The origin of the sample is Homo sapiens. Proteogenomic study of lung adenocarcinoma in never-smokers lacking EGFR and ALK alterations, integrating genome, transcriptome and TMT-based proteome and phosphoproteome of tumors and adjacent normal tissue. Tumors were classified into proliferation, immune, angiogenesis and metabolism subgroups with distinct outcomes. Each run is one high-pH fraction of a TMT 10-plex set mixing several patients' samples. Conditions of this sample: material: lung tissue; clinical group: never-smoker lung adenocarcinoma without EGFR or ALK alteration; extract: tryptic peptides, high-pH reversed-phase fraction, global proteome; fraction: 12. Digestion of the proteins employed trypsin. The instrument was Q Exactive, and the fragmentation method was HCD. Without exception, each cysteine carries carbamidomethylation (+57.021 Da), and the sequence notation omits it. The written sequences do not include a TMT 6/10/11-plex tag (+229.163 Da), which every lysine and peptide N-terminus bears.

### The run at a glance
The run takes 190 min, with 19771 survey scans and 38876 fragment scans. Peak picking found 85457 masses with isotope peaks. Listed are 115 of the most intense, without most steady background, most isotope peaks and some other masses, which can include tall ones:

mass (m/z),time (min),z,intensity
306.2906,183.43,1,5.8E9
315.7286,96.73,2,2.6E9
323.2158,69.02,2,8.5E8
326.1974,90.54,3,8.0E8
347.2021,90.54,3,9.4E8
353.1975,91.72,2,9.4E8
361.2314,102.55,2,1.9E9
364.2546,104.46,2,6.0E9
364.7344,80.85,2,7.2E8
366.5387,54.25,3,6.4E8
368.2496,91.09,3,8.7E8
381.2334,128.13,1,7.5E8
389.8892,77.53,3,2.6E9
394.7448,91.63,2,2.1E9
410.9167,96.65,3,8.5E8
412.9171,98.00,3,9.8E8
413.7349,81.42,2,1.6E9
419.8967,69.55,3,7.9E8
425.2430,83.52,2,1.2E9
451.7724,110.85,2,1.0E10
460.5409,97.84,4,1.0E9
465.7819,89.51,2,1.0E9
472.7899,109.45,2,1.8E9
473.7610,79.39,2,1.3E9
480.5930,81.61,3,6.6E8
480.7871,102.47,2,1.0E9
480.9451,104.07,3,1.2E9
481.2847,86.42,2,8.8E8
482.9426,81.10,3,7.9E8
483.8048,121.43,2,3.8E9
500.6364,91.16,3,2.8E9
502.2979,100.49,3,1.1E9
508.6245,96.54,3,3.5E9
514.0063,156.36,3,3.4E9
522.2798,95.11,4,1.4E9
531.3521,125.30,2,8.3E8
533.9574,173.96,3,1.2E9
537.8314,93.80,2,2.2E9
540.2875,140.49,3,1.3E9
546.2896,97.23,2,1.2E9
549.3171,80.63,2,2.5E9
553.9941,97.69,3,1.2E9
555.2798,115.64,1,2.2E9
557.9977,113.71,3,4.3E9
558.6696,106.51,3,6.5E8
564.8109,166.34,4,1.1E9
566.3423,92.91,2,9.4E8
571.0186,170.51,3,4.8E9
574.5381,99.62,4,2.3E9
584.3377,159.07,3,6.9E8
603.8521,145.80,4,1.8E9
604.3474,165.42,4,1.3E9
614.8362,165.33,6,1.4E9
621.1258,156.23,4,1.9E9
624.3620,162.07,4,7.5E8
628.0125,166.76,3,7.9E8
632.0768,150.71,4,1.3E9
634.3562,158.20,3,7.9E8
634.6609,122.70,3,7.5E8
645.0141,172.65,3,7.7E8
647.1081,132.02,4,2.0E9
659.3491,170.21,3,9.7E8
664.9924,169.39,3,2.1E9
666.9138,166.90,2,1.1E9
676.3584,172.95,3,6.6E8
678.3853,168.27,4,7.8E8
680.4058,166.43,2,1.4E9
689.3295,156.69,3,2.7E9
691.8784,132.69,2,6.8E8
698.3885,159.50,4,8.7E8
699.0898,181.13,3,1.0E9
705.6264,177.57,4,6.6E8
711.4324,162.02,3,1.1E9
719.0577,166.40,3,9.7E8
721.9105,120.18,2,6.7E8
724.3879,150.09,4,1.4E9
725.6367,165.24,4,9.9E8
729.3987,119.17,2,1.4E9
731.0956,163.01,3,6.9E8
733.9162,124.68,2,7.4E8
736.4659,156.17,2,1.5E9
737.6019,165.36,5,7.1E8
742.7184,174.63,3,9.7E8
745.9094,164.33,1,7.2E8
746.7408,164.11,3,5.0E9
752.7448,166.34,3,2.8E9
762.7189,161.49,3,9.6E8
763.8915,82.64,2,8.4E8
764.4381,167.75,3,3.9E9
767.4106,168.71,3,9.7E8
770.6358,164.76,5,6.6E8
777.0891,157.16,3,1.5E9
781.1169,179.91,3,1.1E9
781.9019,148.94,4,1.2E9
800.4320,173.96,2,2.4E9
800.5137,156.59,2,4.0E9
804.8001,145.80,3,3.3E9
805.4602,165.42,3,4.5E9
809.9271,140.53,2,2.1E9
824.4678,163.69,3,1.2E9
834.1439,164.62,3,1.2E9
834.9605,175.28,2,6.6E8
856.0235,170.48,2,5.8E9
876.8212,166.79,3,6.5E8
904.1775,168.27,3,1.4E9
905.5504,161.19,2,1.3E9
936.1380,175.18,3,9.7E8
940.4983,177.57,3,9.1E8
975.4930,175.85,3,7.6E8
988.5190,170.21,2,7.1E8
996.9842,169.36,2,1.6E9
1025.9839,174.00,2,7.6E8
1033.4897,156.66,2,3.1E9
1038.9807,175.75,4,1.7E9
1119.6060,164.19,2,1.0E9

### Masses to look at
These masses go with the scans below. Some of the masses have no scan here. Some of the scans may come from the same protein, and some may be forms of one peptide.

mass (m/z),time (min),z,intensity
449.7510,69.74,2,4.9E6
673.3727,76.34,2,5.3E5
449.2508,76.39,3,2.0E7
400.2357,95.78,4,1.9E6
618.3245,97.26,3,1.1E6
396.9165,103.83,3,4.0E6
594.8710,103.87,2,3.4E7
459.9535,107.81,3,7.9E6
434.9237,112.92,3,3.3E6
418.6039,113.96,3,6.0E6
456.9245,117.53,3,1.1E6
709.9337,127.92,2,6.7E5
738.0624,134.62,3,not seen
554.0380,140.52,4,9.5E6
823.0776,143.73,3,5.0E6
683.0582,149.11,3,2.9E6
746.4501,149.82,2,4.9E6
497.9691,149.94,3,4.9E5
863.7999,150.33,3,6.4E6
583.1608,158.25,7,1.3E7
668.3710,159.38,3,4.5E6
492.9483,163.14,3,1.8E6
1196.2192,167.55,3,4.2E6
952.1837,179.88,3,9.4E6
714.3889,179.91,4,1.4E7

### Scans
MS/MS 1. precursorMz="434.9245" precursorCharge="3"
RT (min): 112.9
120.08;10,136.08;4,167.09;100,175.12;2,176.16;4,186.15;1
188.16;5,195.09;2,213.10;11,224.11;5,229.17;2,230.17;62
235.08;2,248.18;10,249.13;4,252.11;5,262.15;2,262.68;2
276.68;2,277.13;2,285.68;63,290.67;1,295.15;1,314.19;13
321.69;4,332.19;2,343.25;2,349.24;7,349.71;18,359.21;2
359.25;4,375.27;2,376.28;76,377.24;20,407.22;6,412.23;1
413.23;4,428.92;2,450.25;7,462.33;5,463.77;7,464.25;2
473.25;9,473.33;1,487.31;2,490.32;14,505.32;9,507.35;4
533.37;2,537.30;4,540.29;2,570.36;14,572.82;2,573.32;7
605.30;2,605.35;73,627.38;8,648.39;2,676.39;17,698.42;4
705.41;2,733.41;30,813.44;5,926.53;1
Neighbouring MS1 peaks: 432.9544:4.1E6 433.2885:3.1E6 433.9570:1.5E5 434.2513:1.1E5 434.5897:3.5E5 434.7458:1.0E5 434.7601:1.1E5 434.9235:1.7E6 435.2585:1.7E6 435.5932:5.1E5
Explained peaks: 376.28: y1, 505.32: y2, 676.39: y4, 813.44: y5, 407.22: y5++, 926.53: y6, 463.77: y6++, 377.24: b1, 490.32: b2, 627.38: b3, 314.19: b3++, 464.25: b6++, 359.25: y1-NH3, 487.31: y2-H2O, 349.24: a1, 462.33: a2, 428.92: precursor-H2O+++, 120.08: F immonium, 230.17: intact tag
Sequences that fit: {"FIHGNEK": 0.25}

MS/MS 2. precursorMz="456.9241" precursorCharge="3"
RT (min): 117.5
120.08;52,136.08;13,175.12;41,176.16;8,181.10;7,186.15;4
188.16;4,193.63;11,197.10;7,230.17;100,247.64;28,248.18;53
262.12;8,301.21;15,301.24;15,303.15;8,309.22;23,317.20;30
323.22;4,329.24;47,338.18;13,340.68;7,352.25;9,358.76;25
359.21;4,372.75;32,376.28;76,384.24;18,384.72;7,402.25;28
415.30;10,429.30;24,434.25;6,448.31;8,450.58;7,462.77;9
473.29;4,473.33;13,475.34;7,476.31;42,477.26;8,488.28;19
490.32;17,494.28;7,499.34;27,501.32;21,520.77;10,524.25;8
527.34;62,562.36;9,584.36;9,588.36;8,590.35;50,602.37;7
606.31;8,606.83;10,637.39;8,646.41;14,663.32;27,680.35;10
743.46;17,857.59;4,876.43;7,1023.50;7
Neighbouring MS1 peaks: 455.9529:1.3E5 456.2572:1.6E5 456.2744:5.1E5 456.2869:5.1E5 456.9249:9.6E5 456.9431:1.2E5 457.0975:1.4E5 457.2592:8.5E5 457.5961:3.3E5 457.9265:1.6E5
Explained peaks: 175.12: y1, 494.28: y3, 247.64: y3++, 680.35: y5, 340.68: y5++, 520.77: y8++, 329.24: b1, 476.31: b2, 590.35: b3, 477.26: y3-NH3, 663.32: y5-NH3, 876.43: y7-NH3, 1023.50: y8-NH3, 301.24: a1, 448.31: a2, 562.36: a3, 120.08: F immonium, 136.08: Y immonium, 230.17: intact tag
Sequences that fit: {"VFNVGEYRR": 0.98}
From: 6-phosphofructo-2-kinase/fructose-2,6-bisphosphatase 3 (PFKFB3, Q16875)

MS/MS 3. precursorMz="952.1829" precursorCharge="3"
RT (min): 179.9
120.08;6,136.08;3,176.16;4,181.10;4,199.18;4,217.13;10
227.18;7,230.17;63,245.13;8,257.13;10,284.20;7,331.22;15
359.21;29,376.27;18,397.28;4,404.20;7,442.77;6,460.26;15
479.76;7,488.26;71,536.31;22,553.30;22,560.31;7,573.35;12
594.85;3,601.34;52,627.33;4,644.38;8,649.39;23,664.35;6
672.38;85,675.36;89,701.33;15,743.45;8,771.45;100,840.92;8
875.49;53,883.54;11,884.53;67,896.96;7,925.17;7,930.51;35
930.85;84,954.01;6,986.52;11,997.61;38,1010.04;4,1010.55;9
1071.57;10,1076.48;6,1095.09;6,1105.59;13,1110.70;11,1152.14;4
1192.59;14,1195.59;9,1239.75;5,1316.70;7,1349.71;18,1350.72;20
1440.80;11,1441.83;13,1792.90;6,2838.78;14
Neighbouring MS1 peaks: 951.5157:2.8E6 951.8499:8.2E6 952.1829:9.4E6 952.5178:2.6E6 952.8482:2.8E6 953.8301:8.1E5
Explained peaks: 376.27: y1, 536.31: y2, 649.39: y3, 875.49: y5, 359.21: b1, 488.26: b2, 601.34: b3, 672.38: b4, 771.45: b5, 884.53: b6, 997.61: b7, 1110.70: b8, 1440.80: b11, 1105.59: y7-CH4SO, 1349.71: y9-CH4SO, 1792.90: y13-CH4SO, 331.22: a1, 460.26: a2, 573.35: a3, 644.38: a4, 743.45: a5, 930.51: precursor-CH4SO+++, 199.18: internal LL-CO, 217.13: internal PF-CO, 227.18: internal LL, 245.13: internal PF, 284.20: internal LAV, 397.28: internal LAVL, 120.08: F immonium, 230.17: intact tag, 930.85: precursor-CH4SO+++ 13C, 1350.72: y9-CH4SO 13C
Sequences that fit: {"EELAVLLLQSDPFFM[Oxidation]PEICK isolated at M+1": 0.95}
From: Zinc finger CCCH-type antiviral protein 1 (ZC3HAV1, Q7Z2W4)

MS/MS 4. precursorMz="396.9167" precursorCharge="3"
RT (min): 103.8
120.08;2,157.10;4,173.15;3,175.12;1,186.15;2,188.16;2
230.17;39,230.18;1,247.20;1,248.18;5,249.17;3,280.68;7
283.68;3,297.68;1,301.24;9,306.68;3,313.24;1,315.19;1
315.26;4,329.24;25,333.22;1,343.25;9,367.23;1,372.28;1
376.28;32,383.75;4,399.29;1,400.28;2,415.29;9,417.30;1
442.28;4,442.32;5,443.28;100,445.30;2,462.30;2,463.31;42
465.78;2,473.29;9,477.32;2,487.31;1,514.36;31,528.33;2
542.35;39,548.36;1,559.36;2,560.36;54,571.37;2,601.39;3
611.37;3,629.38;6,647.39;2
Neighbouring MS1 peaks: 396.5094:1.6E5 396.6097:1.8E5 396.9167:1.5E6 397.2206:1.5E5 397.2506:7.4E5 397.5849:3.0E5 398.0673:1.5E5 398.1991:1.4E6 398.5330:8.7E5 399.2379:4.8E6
Explained peaks: 376.28: y1, 463.31: y2, 560.36: y3, 280.68: y3++, 647.39: y4, 329.24: b1, 443.28: b2, 542.35: b3, 629.38: b4, 445.30: y2-H2O, 315.19: y4-H2O++, 611.37: b4-H2O, 301.24: a1, 415.29: a2, 514.36: a3, 601.39: a4, 230.17: intact tag
Sequences that fit: {"VNVSPSK": 0.99}
From: HLA class II histocompatibility antigen, DP beta 1 chain (HLA-DPB1, P04440)

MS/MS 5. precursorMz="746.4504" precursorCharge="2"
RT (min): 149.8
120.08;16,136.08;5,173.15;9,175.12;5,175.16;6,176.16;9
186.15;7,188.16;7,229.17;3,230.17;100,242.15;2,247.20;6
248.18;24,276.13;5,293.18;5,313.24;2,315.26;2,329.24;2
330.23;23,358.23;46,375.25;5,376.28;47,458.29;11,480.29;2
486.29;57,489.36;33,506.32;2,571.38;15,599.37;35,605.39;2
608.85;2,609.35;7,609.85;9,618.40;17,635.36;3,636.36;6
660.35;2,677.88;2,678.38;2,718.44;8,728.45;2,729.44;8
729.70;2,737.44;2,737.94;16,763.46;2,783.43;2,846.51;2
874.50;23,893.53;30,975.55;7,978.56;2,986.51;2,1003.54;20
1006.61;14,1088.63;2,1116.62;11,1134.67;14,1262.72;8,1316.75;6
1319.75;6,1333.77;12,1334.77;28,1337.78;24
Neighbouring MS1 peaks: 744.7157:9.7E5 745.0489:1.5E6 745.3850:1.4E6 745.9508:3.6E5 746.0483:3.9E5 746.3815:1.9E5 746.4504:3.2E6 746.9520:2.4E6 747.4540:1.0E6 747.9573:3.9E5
Explained peaks: 376.28: y1, 489.36: y2, 618.40: y3, 893.53: y5, 1006.61: y6, 1134.67: y7, 358.23: b1, 486.29: b2, 599.37: b3, 874.50: b5, 1003.54: b6, 1116.62: b7, 728.45: y4-H2O, 729.44: y4-NH3, 986.51: b6-NH3, 330.23: a1, 458.29: a2, 571.38: a3, 846.51: a5, 975.55: a6, 1088.63: a7, 737.44: precursor-H2O++, 737.94: precursor-NH3++, 242.15: internal QL, 276.13: internal FQ, 120.08: F immonium, 230.17: intact tag
Sequences that fit: {"QQLFQELK": 0.99}
From: Chaperone Ric-8A (RIC8A, Q9NPQ8)

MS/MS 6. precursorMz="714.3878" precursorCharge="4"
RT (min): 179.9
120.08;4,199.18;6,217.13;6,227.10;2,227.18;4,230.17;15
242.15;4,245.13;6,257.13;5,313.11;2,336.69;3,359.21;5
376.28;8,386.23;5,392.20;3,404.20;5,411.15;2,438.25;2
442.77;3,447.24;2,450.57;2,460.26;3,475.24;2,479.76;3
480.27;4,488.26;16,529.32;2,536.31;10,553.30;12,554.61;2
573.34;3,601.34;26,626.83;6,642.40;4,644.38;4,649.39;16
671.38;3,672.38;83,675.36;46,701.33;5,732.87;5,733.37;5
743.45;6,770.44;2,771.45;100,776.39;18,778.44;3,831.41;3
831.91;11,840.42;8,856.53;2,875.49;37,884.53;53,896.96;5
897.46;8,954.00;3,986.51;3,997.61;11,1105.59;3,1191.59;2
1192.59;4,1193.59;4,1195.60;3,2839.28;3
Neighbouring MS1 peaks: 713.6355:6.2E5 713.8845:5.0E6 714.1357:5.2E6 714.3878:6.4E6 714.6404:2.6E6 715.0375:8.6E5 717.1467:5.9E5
Explained peaks: 376.28: y1, 536.31: y2, 649.39: y3, 778.44: y4, 875.49: y5, 438.25: y5++, 359.21: b1, 488.26: b2, 601.34: b3, 672.38: b4, 771.45: b5, 884.53: b6, 997.61: b7, 1105.59: y7-CH4SO, 460.26: a2, 573.34: a3, 644.38: a4, 743.45: a5, 856.53: a6, 199.18: internal LL-CO, 217.13: internal PF-CO, 227.10: internal PE, 227.18: internal LL, 242.15: internal LQ, 245.13: internal PF, 392.20: internal PFF, 120.08: F immonium, 230.17: intact tag
Sequences that fit: {"EELAVLLLQSDPFFM[Oxidation]PEICK isolated at M+1": 0.90, "EELAVLLLQSDP[Oxidation]FFMPEICK isolated at M+1": 0.10}
Localization is not certain.
From: Zinc finger CCCH-type antiviral protein 1 (ZC3HAV1, Q7Z2W4)

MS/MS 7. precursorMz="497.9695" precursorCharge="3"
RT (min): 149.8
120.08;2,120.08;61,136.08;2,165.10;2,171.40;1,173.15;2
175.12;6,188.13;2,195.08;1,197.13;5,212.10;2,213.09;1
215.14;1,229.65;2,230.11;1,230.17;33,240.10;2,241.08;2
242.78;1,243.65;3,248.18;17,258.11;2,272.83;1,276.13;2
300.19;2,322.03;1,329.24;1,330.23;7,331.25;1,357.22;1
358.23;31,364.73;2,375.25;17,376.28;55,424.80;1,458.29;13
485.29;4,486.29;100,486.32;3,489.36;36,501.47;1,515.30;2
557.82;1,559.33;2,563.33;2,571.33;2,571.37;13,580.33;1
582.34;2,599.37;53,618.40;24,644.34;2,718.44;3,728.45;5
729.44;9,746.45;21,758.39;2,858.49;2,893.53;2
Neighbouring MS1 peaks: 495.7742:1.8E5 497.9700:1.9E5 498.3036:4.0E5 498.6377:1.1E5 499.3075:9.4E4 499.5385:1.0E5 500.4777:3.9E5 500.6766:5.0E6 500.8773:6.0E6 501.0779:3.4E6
The same neutral mass as scan 5, at another charge and at about the same time. Recurring here: scan 5's b1, b2, b3, y1, y2, y3 and y5.
Explained peaks: 376.28: y1, 489.36: y2, 618.40: y3, 893.53: y5, 358.23: b1, 486.29: b2, 599.37: b3, 746.45: b4, 728.45: y4-H2O, 729.44: y4-NH3, 364.73: y4-H2O++, 559.33: y7-NH3++, 582.34: b3-NH3, 330.23: a1, 458.29: a2, 571.37: a3, 718.44: a4, 230.11: internal QE-CO, 240.10: internal QE-H2O, 258.11: internal QE, 276.13: internal FQ, 120.08: F immonium, 230.17: intact tag
Sequences that fit: {"QQLFQELK": 0.99}
From: Chaperone Ric-8A (RIC8A, Q9NPQ8)

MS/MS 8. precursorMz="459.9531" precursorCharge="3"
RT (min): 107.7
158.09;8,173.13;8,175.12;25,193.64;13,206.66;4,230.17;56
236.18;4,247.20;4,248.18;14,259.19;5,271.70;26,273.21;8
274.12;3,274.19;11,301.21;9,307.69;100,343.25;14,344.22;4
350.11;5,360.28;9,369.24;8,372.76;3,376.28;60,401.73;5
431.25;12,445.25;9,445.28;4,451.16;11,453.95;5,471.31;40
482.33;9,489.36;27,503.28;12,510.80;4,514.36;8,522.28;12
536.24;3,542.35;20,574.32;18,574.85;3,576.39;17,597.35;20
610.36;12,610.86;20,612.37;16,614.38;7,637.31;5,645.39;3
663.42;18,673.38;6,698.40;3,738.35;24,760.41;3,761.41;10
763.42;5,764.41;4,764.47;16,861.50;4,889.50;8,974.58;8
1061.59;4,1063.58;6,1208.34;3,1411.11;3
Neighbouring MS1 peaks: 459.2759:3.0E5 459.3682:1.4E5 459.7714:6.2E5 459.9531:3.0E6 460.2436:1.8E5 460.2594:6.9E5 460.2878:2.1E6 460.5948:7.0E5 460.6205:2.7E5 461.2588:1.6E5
Explained peaks: 376.28: y1, 489.36: y2, 576.39: y3, 663.42: y4, 764.47: y5, 193.64: b1++, 614.38: b3, 307.69: b3++, 401.73: b5++, 889.50: b6, 445.25: b6++, 482.33: b2-NH3, 597.35: b3-NH3, 698.40: b4-NH3, 861.50: a6, 453.95: precursor-H2O+++, 230.17: intact tag
Sequences that fit: {"RLDTSSLK": 0.99}
From: Rho guanine nucleotide exchange factor 12 (ARHGEF12, Q9NZN5)

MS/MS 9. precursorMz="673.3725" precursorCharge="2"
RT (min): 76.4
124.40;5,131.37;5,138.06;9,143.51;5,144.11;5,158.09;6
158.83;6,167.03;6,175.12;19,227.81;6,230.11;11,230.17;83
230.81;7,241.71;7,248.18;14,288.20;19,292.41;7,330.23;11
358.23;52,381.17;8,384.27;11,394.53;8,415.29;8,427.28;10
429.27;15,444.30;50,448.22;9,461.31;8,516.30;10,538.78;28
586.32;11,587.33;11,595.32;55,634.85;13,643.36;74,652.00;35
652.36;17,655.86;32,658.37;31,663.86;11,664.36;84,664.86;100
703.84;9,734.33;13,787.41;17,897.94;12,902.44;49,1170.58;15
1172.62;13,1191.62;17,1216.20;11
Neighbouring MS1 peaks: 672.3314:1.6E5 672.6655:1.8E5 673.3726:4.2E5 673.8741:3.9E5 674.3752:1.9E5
Explained peaks: 175.12: y1, 288.20: y2, 444.30: y3, 358.23: b1, 429.27: b2, 516.30: b3, 587.33: b4, 658.37: b5, 787.41: b6, 902.44: b7, 586.32: b9++, 158.09: y1-NH3, 427.28: y3-NH3, 330.23: a1, 664.36: precursor-H2O++, 664.86: precursor-NH3++, 230.11: internal ASA, 230.17: intact tag
Sequences that fit: {"QASAAEDRIR": 0.99}
From: Lamin-B2 (LMNB2, Q03252)

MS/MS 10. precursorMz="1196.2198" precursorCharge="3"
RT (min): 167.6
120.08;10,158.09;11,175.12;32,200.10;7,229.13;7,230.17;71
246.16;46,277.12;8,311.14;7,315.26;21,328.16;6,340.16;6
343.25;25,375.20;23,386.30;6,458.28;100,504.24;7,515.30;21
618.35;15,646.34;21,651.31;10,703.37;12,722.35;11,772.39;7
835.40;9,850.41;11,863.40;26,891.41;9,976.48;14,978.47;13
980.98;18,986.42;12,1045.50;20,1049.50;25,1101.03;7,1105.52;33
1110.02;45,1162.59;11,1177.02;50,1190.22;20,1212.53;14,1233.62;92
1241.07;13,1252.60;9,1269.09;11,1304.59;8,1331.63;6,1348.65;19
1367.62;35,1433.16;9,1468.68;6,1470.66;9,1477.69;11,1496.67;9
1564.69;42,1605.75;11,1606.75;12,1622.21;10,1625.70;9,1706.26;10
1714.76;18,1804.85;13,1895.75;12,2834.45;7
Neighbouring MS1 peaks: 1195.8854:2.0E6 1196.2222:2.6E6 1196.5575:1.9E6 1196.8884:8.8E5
Explained peaks: 175.12: y1, 246.16: y2, 375.20: y3, 504.24: y4, 651.31: y5, 722.35: y6, 850.41: y7, 978.47: y8, 1049.50: y9, 1162.59: y10, 1233.62: y11, 1348.65: y12, 1477.69: y13, 1605.75: y14, 1804.85: y16, 980.98: y17++, 1045.50: y18++, 1110.02: y19++, 1241.07: y21++, 1470.66: y25++, 1564.69: y27++, 1622.21: y28++, 343.25: b1, 458.28: b2, 515.30: b3, 646.34: b4, 703.37: b5, 863.40: b6, 976.48: b7, 1105.52: b8, 1252.60: b9, 1367.62: b10, 1496.67: b11, 1625.70: b12, 891.41: b13++, 1177.02: b18++, 1212.53: b19++, 1269.09: b20++, 1304.59: b21++, 1706.26: b28++, 158.09: y1-NH3, 229.13: y2-NH3, 1331.63: y12-NH3, 1101.03: y19-H2O++, 315.26: a1, 618.35: a4, 835.40: a6, 1190.22: precursor-NH3+++, 200.10: internal AQ, 277.12: internal EF, 328.16: internal AQQ, 120.08: F immonium, 230.17: intact tag, 1606.75: y14 13C
Sequences that fit: {"LDGMGCLEFDEERAQQEDALAQQAFEEAR isolated at M+1": 0.99}
From: Core-binding factor subunit beta (CBFB, Q13951)

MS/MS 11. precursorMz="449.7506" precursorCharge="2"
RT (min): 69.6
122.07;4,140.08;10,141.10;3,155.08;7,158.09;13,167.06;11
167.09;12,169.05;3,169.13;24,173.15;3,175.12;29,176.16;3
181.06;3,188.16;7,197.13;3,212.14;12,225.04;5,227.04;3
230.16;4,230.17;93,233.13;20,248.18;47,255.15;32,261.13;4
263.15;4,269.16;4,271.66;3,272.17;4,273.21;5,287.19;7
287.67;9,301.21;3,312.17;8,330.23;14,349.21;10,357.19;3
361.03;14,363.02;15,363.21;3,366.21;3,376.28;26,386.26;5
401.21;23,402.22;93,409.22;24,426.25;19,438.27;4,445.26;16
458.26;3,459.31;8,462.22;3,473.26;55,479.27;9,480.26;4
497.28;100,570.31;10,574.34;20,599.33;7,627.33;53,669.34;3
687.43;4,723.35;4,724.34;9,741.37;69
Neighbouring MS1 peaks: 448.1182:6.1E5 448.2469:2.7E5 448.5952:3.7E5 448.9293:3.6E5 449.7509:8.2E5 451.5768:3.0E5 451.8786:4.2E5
Explained peaks: 175.12: y1, 272.17: y2, 426.25: y4, 497.28: y5, 287.19: b1, 402.22: b2, 473.26: b3, 570.31: b4, 627.33: b5, 158.09: y1-NH3, 255.15: y2-NH3, 312.17: y3-NH3, 409.22: y4-NH3, 480.26: y5-NH3, 445.26: a3, 599.33: a5, 155.08: internal PG, 230.17: intact tag
Sequences that fit: {"GDAPGPR": 0.99}
From: Zinc finger protein 444 (ZNF444, Q8N0Y2) (or a close relative)

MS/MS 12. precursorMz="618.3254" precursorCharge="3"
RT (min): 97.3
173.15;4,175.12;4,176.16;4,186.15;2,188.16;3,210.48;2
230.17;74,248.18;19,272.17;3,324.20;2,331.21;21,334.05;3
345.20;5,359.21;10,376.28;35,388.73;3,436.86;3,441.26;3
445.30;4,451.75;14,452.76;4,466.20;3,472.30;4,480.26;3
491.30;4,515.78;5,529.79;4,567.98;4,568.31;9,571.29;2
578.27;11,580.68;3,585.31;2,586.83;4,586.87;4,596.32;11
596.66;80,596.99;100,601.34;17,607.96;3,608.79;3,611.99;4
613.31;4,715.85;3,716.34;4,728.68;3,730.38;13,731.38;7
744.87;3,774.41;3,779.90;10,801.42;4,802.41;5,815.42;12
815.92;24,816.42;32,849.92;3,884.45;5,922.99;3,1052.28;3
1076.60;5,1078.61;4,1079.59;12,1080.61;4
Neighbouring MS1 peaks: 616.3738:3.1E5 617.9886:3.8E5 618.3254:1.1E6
Explained peaks: 376.28: y1, 491.30: y2, 324.20: y3++, 388.73: y4++, 452.76: y6++, 359.21: b1, 472.30: b2, 601.34: b3, 730.38: b4, 801.42: b5, 884.45: b6-CH4SO, 331.21: a1, 596.66: precursor-CH4SO+++, 611.99: precursor-H2O+++, 230.17: intact tag, 596.99: precursor-CH4SO+++ 13C, 802.41: b5 13C
Sequences that fit: {"ELEEAM[Oxidation]AGERDK isolated at M+1": 0.99}
From: Lamin-B2 (LMNB2, Q03252)

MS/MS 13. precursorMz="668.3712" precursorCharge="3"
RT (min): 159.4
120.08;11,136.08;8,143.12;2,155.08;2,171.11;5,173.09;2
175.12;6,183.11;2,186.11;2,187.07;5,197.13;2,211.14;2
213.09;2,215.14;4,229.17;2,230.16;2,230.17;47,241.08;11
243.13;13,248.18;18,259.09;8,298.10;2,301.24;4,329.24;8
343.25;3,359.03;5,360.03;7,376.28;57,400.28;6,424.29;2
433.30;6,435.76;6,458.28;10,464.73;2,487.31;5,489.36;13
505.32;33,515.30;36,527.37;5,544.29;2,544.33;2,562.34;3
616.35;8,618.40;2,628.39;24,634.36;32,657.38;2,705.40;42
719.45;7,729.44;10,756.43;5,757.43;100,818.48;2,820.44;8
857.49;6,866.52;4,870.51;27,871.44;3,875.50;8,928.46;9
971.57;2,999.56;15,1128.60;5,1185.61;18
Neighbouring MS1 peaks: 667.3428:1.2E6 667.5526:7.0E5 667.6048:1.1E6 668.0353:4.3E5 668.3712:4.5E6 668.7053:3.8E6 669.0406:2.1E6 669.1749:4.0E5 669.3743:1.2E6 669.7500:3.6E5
Explained peaks: 376.28: y1, 505.32: y2, 634.36: y3, 705.40: y4, 818.48: y5, 875.50: y6, 329.24: b1, 400.28: b2, 515.30: b3, 628.39: b4, 757.43: b5, 870.51: b6, 999.56: b7, 1128.60: b8, 1185.61: b9, 616.35: y3-H2O, 857.49: y6-H2O, 301.24: a1, 487.31: a3, 729.44: a5, 143.12: internal GL-CO, 171.11: internal GL, 187.07: internal AD, 215.14: internal LE-CO, 241.08: internal EE-H2O, 243.13: internal LE, 259.09: internal EE, 230.17: intact tag
Sequences that fit: {"VADLELEEGLAEEK": 0.99}
From: Calcium/calmodulin-dependent protein kinase type IV (CAMK4, Q16566)

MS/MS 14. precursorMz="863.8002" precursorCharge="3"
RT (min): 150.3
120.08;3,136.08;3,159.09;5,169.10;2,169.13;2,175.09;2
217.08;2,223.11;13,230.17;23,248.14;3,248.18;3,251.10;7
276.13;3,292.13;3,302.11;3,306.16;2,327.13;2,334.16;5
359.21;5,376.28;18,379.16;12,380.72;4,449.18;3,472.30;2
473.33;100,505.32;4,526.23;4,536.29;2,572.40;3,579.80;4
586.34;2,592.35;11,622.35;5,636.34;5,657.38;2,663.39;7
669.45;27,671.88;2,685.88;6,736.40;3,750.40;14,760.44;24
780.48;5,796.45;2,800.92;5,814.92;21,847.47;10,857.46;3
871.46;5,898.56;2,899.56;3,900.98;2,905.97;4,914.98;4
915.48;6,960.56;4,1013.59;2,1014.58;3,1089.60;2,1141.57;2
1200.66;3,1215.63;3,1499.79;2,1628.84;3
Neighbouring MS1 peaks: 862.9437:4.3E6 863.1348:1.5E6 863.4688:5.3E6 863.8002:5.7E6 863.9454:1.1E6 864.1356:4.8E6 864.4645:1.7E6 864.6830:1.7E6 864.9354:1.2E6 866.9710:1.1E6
Explained peaks: nothing assigned
Sequences that fit: unidentified

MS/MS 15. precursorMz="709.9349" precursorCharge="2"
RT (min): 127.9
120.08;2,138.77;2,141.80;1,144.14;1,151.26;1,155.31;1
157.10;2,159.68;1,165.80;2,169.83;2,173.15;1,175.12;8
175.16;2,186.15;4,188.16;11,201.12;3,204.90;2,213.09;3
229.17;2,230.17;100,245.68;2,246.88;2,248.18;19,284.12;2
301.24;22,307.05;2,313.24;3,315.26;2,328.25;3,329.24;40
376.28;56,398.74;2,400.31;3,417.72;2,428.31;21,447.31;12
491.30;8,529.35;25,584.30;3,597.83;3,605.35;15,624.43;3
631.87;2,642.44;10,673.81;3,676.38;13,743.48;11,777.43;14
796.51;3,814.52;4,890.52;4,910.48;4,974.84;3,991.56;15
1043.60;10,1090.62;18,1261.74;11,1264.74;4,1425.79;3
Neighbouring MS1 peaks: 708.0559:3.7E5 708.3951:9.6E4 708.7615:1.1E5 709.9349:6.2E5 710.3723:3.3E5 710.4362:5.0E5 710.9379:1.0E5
Explained peaks: 376.28: y1, 491.30: y2, 605.35: y3, 676.38: y4, 777.43: y5, 890.52: y6, 991.56: y7, 1090.62: y8, 329.24: b1, 428.31: b2, 529.35: b3, 642.44: b4, 743.48: b5, 814.52: b6, 1043.60: b8, 624.43: b4-H2O, 796.51: b6-H2O, 301.24: a1, 400.31: a2, 201.12: internal VT, 230.17: intact tag
Sequences that fit: {"VVTLTANDK": 0.99}
From: Transmembrane 7 superfamily member 3 (TM7SF3, Q9NS93)

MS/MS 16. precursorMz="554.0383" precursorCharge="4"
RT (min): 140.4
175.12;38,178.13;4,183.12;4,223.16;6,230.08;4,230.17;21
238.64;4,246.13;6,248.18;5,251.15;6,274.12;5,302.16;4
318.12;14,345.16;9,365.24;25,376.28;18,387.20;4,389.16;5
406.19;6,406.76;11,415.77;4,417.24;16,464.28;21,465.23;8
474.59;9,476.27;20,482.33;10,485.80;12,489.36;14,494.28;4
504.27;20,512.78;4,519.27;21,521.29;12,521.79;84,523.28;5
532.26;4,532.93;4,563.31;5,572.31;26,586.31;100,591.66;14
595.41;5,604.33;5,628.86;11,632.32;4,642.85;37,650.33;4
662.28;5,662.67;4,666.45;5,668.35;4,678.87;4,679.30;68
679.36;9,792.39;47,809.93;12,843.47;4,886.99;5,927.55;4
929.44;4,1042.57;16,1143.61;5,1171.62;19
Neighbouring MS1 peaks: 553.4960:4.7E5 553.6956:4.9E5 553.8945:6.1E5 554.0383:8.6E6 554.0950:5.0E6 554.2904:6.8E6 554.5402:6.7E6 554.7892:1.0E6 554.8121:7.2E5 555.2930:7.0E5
Explained peaks: 175.12: y1, 406.19: y3, 519.27: y4, 679.30: y5, 792.39: y6, 929.44: y7, 465.23: y7++, 406.76: b5++, 927.55: b6, 464.28: b6++, 1042.57: b7, 521.79: b7++, 1171.62: b8, 586.31: b8++, 642.85: b9++, 474.59: b10+++, 318.12: y2-NH3, 389.16: y3-NH3, 662.28: y5-NH3, 482.33: b2-NH3, 595.41: b3-NH3, 666.45: b4-NH3, 512.78: b7-H2O++, 1143.61: a8, 223.16: internal LH-CO, 246.13: internal LC-CO, 251.15: internal LH, 274.12: internal LC, 345.16: internal CLA, 387.20: internal LCL, 230.17: intact tag
Sequences that fit: {"RLLAEDDELHLCLACR": 0.99}
From: 3-keto-steroid reductase/17-beta-hydroxysteroid dehydrogenase 7 (HSD17B7, P56937)

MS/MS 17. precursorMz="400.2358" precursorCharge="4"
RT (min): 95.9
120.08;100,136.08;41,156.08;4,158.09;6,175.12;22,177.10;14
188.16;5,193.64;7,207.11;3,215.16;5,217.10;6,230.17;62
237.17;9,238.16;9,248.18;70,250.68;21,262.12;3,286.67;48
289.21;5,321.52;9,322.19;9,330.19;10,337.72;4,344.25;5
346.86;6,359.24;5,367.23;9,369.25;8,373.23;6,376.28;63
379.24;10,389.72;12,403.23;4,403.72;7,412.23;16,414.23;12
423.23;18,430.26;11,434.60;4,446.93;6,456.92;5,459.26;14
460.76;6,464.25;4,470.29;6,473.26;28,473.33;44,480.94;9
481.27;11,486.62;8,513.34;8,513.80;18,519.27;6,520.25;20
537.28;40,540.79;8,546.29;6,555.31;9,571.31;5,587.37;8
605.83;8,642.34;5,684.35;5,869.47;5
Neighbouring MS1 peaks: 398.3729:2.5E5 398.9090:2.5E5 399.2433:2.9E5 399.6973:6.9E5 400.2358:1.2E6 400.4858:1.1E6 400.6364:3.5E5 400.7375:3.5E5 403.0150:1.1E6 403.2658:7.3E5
Explained peaks: 376.28: y1, 473.33: y2, 237.17: y2++, 470.29: y5++, 513.80: y6++, 571.31: y7++, 193.64: b1++, 286.67: b3++, 330.19: b4++, 403.72: b5++, 321.52: b6+++, 555.31: b3-NH3, 642.34: b4-NH3, 473.26: b6-NH3++, 120.08: F immonium, 136.08: Y immonium, 230.17: intact tag
Sequences that fit: {"RADSFRYPK": 0.99}
From: Dipeptidyl peptidase 8 (DPP8, Q6V1X1)

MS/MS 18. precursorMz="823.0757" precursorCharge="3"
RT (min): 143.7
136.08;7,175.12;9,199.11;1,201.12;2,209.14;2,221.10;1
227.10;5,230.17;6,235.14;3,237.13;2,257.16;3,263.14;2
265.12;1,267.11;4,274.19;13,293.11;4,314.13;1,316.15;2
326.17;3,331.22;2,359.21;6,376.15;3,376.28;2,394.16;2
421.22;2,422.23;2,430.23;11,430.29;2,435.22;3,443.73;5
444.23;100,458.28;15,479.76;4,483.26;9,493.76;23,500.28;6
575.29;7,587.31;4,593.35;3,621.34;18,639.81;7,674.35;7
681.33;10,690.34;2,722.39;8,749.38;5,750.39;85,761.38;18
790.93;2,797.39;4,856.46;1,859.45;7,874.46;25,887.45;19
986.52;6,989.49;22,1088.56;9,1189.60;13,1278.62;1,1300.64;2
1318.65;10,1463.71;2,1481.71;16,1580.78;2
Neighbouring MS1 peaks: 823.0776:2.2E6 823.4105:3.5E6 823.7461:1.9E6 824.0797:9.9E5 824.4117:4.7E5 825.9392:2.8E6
Explained peaks: 175.12: y1, 274.19: y2, 500.28: y4, 587.31: y5, 674.35: y6, 761.38: y7, 874.46: y8, 989.49: y9, 1088.56: y10, 1189.60: y11, 1318.65: y12, 1481.71: y13, 1580.78: y14, 359.21: b1, 458.28: b2, 621.34: b3, 750.39: b4, 887.45: b5, 444.23: b5++, 986.52: b6, 493.76: b6++, 575.29: b7++, 1278.62: b8, 639.81: b8++, 690.34: b9++, 797.39: b11++, 257.16: y2-NH3, 483.26: y4-NH3, 856.46: y8-H2O, 1300.64: y12-H2O, 1463.71: y13-H2O, 435.22: b5-H2O++, 681.33: b9-H2O++, 331.22: a1, 430.29: a2, 593.35: a3, 722.39: a4, 859.45: a5, 199.11: internal PE-CO, 201.12: internal TV, 209.14: internal HV-CO, 227.10: internal PE, 235.14: internal VY-CO, 237.13: internal HV, 263.14: internal VY, 265.12: internal YE-CO, 267.11: internal EH, 293.11: internal YE, 314.13: internal SPE, 316.15: internal TVD, 326.17: internal PEV, 376.15: internal YET-H2O, 394.16: internal YET, 136.08: Y immonium, 230.17: intact tag
Sequences that fit: {"EVYEHVYETVDISSSPEVR": 0.99}
From: Protein lin-7 homolog C (LIN7C, Q9NUP9)

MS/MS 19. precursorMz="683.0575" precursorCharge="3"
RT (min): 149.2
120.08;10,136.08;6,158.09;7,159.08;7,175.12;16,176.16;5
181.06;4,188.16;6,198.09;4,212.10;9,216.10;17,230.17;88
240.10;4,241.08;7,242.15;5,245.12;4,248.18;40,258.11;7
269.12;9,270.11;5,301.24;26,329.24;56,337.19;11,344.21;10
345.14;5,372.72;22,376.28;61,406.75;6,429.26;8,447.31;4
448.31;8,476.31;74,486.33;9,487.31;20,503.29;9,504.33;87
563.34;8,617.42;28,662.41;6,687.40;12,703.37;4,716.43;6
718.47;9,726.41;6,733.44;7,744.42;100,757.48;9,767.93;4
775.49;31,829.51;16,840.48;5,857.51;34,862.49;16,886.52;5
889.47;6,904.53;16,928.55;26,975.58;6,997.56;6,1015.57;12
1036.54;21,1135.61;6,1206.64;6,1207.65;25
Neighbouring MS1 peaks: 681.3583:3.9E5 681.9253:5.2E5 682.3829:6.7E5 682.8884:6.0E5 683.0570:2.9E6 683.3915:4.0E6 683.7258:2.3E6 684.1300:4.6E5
Explained peaks: 376.28: y1, 504.33: y2, 617.42: y3, 718.47: y4, 775.49: y5, 904.53: y6, 329.24: b1, 476.31: b2, 687.40: b4, 744.42: b5, 857.51: b6, 928.55: b7, 1015.57: b8, 486.33: y2-H2O, 487.31: y2-NH3, 757.48: y5-H2O, 886.52: y6-H2O, 726.41: b5-H2O, 840.48: b6-NH3, 997.56: b8-H2O, 301.24: a1, 448.31: a2, 716.43: a5, 829.51: a6, 159.08: internal AS, 198.09: internal SQ-H2O, 212.10: internal PN, 216.10: internal SQ, 240.10: internal QE-H2O, 242.15: internal IQ, 258.11: internal QE, 269.12: internal PNG, 345.14: internal SQE, 120.08: F immonium, 230.17: intact tag
Sequences that fit: {"VFPNGLASQEGTIQK": 0.99}
From: Pro-interleukin-16 (IL16, Q14005)

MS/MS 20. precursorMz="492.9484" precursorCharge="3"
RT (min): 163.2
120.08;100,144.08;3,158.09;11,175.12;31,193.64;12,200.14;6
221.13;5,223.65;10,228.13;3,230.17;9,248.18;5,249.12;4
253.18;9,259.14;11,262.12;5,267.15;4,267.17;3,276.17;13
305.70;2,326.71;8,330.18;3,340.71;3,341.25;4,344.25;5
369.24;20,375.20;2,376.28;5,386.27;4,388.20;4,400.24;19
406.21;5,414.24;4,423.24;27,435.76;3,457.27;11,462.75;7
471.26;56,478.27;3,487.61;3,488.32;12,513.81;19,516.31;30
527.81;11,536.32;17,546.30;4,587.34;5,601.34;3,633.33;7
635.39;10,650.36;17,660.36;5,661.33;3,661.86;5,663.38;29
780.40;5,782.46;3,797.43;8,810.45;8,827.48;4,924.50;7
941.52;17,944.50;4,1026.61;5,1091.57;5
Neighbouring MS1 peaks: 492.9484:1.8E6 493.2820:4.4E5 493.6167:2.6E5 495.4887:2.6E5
Explained peaks: 175.12: y1, 276.17: y2, 423.24: y3, 536.32: y4, 650.36: y5, 797.43: y6, 944.50: y7, 1091.57: y8, 386.27: b1, 193.64: b1++, 267.17: b2++, 340.71: b3++, 827.48: b4, 414.24: b4++, 941.52: b5, 471.26: b5++, 527.81: b6++, 601.34: b7++, 158.09: y1-NH3, 259.14: y2-NH3, 406.21: y3-NH3, 633.33: y5-NH3, 780.40: y6-NH3, 516.31: b2-NH3, 663.38: b3-NH3, 810.45: b4-NH3, 924.50: b5-NH3, 462.75: b5-NH3++, 200.14: internal NI-CO, 221.13: internal FT-CO, 228.13: internal NI, 249.12: internal FT, 262.12: internal FN, 375.20: internal FNI, 120.08: F immonium, 230.17: intact tag
Sequences that fit: {"RFFFNIFTR": 0.99}
From: Tissue factor pathway inhibitor (TFPI, P10646)

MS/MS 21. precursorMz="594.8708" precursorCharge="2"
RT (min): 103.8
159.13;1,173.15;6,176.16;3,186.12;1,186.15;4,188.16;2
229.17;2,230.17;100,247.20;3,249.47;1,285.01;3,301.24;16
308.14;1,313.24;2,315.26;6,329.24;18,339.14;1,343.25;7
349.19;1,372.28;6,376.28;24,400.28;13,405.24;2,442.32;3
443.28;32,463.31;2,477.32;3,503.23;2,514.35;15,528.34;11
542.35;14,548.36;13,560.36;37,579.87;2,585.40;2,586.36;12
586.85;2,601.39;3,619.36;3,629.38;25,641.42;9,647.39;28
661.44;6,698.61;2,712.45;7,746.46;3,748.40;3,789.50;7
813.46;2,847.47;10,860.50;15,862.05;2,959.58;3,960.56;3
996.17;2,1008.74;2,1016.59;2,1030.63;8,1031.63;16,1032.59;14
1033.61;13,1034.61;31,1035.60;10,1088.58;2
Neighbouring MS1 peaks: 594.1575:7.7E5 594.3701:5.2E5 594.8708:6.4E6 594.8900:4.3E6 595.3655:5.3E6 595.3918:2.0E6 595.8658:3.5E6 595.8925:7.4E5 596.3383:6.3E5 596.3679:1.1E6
Same neutral mass as scan 4, at another charge and at about the same time. Shared peaks include that scan's b1, b2, b3, b4, y1, y2, y3 and y4.
Explained peaks: 376.28: y1, 463.31: y2, 560.36: y3, 647.39: y4, 746.46: y5, 860.50: y6, 329.24: b1, 443.28: b2, 542.35: b3, 629.38: b4, 813.46: b6, 301.24: a1, 514.35: a3, 601.39: a4, 586.36: precursor-NH3++, 230.17: intact tag
Sequences that fit: {"VNVSPSK": 0.99}
From: HLA class II histocompatibility antigen, DP beta 1 chain (HLA-DPB1, P04440)

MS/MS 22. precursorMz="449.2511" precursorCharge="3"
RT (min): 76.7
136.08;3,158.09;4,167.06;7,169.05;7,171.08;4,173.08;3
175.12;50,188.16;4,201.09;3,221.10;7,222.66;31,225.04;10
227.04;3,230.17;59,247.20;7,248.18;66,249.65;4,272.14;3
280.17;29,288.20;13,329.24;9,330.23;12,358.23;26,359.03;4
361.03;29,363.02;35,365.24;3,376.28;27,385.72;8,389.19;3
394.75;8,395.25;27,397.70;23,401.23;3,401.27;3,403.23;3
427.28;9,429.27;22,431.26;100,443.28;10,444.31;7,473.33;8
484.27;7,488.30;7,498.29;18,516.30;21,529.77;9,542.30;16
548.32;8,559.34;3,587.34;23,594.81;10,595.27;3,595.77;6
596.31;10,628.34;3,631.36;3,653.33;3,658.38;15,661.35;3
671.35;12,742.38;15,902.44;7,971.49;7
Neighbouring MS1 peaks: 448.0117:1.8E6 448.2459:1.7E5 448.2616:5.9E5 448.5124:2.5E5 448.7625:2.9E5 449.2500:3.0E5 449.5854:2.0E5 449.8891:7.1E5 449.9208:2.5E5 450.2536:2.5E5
Same neutral mass as scan 9, in a different charge state and at about the same time. Shared peaks include that scan's b2, b3, b4, b5, b7, y1, y2 and y3.
Explained peaks: 175.12: y1, 288.20: y2, 444.31: y3, 222.66: y3++, 280.17: y4++, 358.23: b1, 429.27: b2, 516.30: b3, 587.34: b4, 658.38: b5, 902.44: b7, 529.77: b8++, 158.09: y1-NH3, 427.28: y3-NH3, 542.30: y4-NH3, 671.35: y5-NH3, 742.38: y6-NH3, 971.49: y9-NH3, 498.29: b3-H2O, 330.23: a1, 401.27: a2, 488.30: a3, 559.34: a4, 230.17: intact tag
Sequences that fit: {"QASAAEDRIR": 0.99}
From: Lamin-B2 (LMNB2, Q03252)

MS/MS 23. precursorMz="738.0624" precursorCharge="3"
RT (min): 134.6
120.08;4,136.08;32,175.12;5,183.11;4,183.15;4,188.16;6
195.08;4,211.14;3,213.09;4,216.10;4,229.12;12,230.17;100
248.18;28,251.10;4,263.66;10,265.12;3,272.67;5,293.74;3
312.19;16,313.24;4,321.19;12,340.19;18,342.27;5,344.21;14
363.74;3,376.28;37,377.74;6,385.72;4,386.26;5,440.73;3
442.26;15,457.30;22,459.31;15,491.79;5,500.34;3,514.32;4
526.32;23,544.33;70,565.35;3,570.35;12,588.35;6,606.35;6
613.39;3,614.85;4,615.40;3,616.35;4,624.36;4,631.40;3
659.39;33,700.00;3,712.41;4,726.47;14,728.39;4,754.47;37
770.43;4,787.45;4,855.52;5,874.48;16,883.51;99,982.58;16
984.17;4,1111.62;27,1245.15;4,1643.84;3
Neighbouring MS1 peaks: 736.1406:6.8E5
Explained peaks: 376.28: y1, 344.21: b1, 457.30: b2, 544.33: b3, 754.47: b5, 883.51: b6, 982.58: b7, 1111.62: b8, 459.31: y2-CH4SO, 588.35: y3-CH4SO, 659.39: y4-CH4SO, 787.45: y5-CH4SO, 874.48: y6-CH4SO, 526.32: b3-H2O, 624.36: b4-NH3, 726.47: a5, 855.52: a6, 183.15: internal PI-CO, 211.14: internal PI, 216.10: internal SQ, 229.12: internal EV, 251.10: internal YS, 340.19: internal PIE, 136.08: Y immonium, 230.17: intact tag
Sequences that fit: {"NISPIEVEYSQAEM[Oxidation]K": 0.90}
From: Retrotransposon-like protein 1 (RTL1, A6NKG5)

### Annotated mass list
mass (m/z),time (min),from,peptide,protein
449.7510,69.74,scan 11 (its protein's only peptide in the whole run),GDAPGPR,ZNF444 (or a close relative) (rests on one peptide)
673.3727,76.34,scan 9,QASAAEDRIR,LMNB2
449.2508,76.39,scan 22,QASAAEDRIR,LMNB2
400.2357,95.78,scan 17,RADSFRYPK,DPP8
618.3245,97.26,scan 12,ELEEAM[Oxidation]AGERDK isolated at M+1,LMNB2
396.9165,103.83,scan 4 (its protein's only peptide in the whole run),VNVSPSK,HLA-DPB1 (rests on one peptide)
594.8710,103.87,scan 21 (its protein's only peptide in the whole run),VNVSPSK,HLA-DPB1 (rests on one peptide)
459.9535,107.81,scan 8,RLDTSSLK,ARHGEF12
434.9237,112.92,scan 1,FIHGNEK (only a guess),-
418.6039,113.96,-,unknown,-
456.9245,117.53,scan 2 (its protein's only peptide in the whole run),VFNVGEYRR,PFKFB3 (rests on one peptide)
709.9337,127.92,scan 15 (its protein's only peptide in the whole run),VVTLTANDK,TM7SF3 (rests on one peptide)
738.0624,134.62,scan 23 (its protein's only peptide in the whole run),NISPIEVEYSQAEM[Oxidation]K,RTL1 (rests on one peptide)
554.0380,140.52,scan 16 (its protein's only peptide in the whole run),RLLAEDDELHLCLACR,HSD17B7 (rests on one peptide)
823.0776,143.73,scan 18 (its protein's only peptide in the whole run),EVYEHVYETVDISSSPEVR,LIN7C (rests on one peptide)
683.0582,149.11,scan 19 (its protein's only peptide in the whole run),VFPNGLASQEGTIQK,IL16 (rests on one peptide)
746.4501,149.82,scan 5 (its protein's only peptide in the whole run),QQLFQELK,RIC8A (rests on one peptide)
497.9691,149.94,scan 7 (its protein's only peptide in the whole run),QQLFQELK,RIC8A (rests on one peptide)
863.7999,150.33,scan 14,unknown,-
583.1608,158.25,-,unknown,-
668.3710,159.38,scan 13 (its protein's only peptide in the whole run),VADLELEEGLAEEK,CAMK4 (rests on one peptide)
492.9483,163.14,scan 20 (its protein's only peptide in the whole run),RFFFNIFTR,TFPI (rests on one peptide)
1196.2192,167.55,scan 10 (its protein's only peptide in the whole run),LDGMGCLEFDEERAQQEDALAQQAFEEAR isolated at M+1,CBFB (rests on one peptide)
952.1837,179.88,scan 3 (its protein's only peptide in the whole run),EELAVLLLQSDPFFM[Oxidation]PEICK isolated at M+1,ZC3HAV1 (rests on one peptide)
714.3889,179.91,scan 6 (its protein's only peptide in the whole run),EELAVLLLQSDPFFM[Oxidation]PEICK isolated at M+1 (site uncertain),ZC3HAV1 (rests on one peptide)

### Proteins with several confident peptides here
- Scans 9, 12 and 22: 2 peptides of Lamin-B2 (LMNB2, Q03252). These scans cover residues 327-348 of its 620 residues.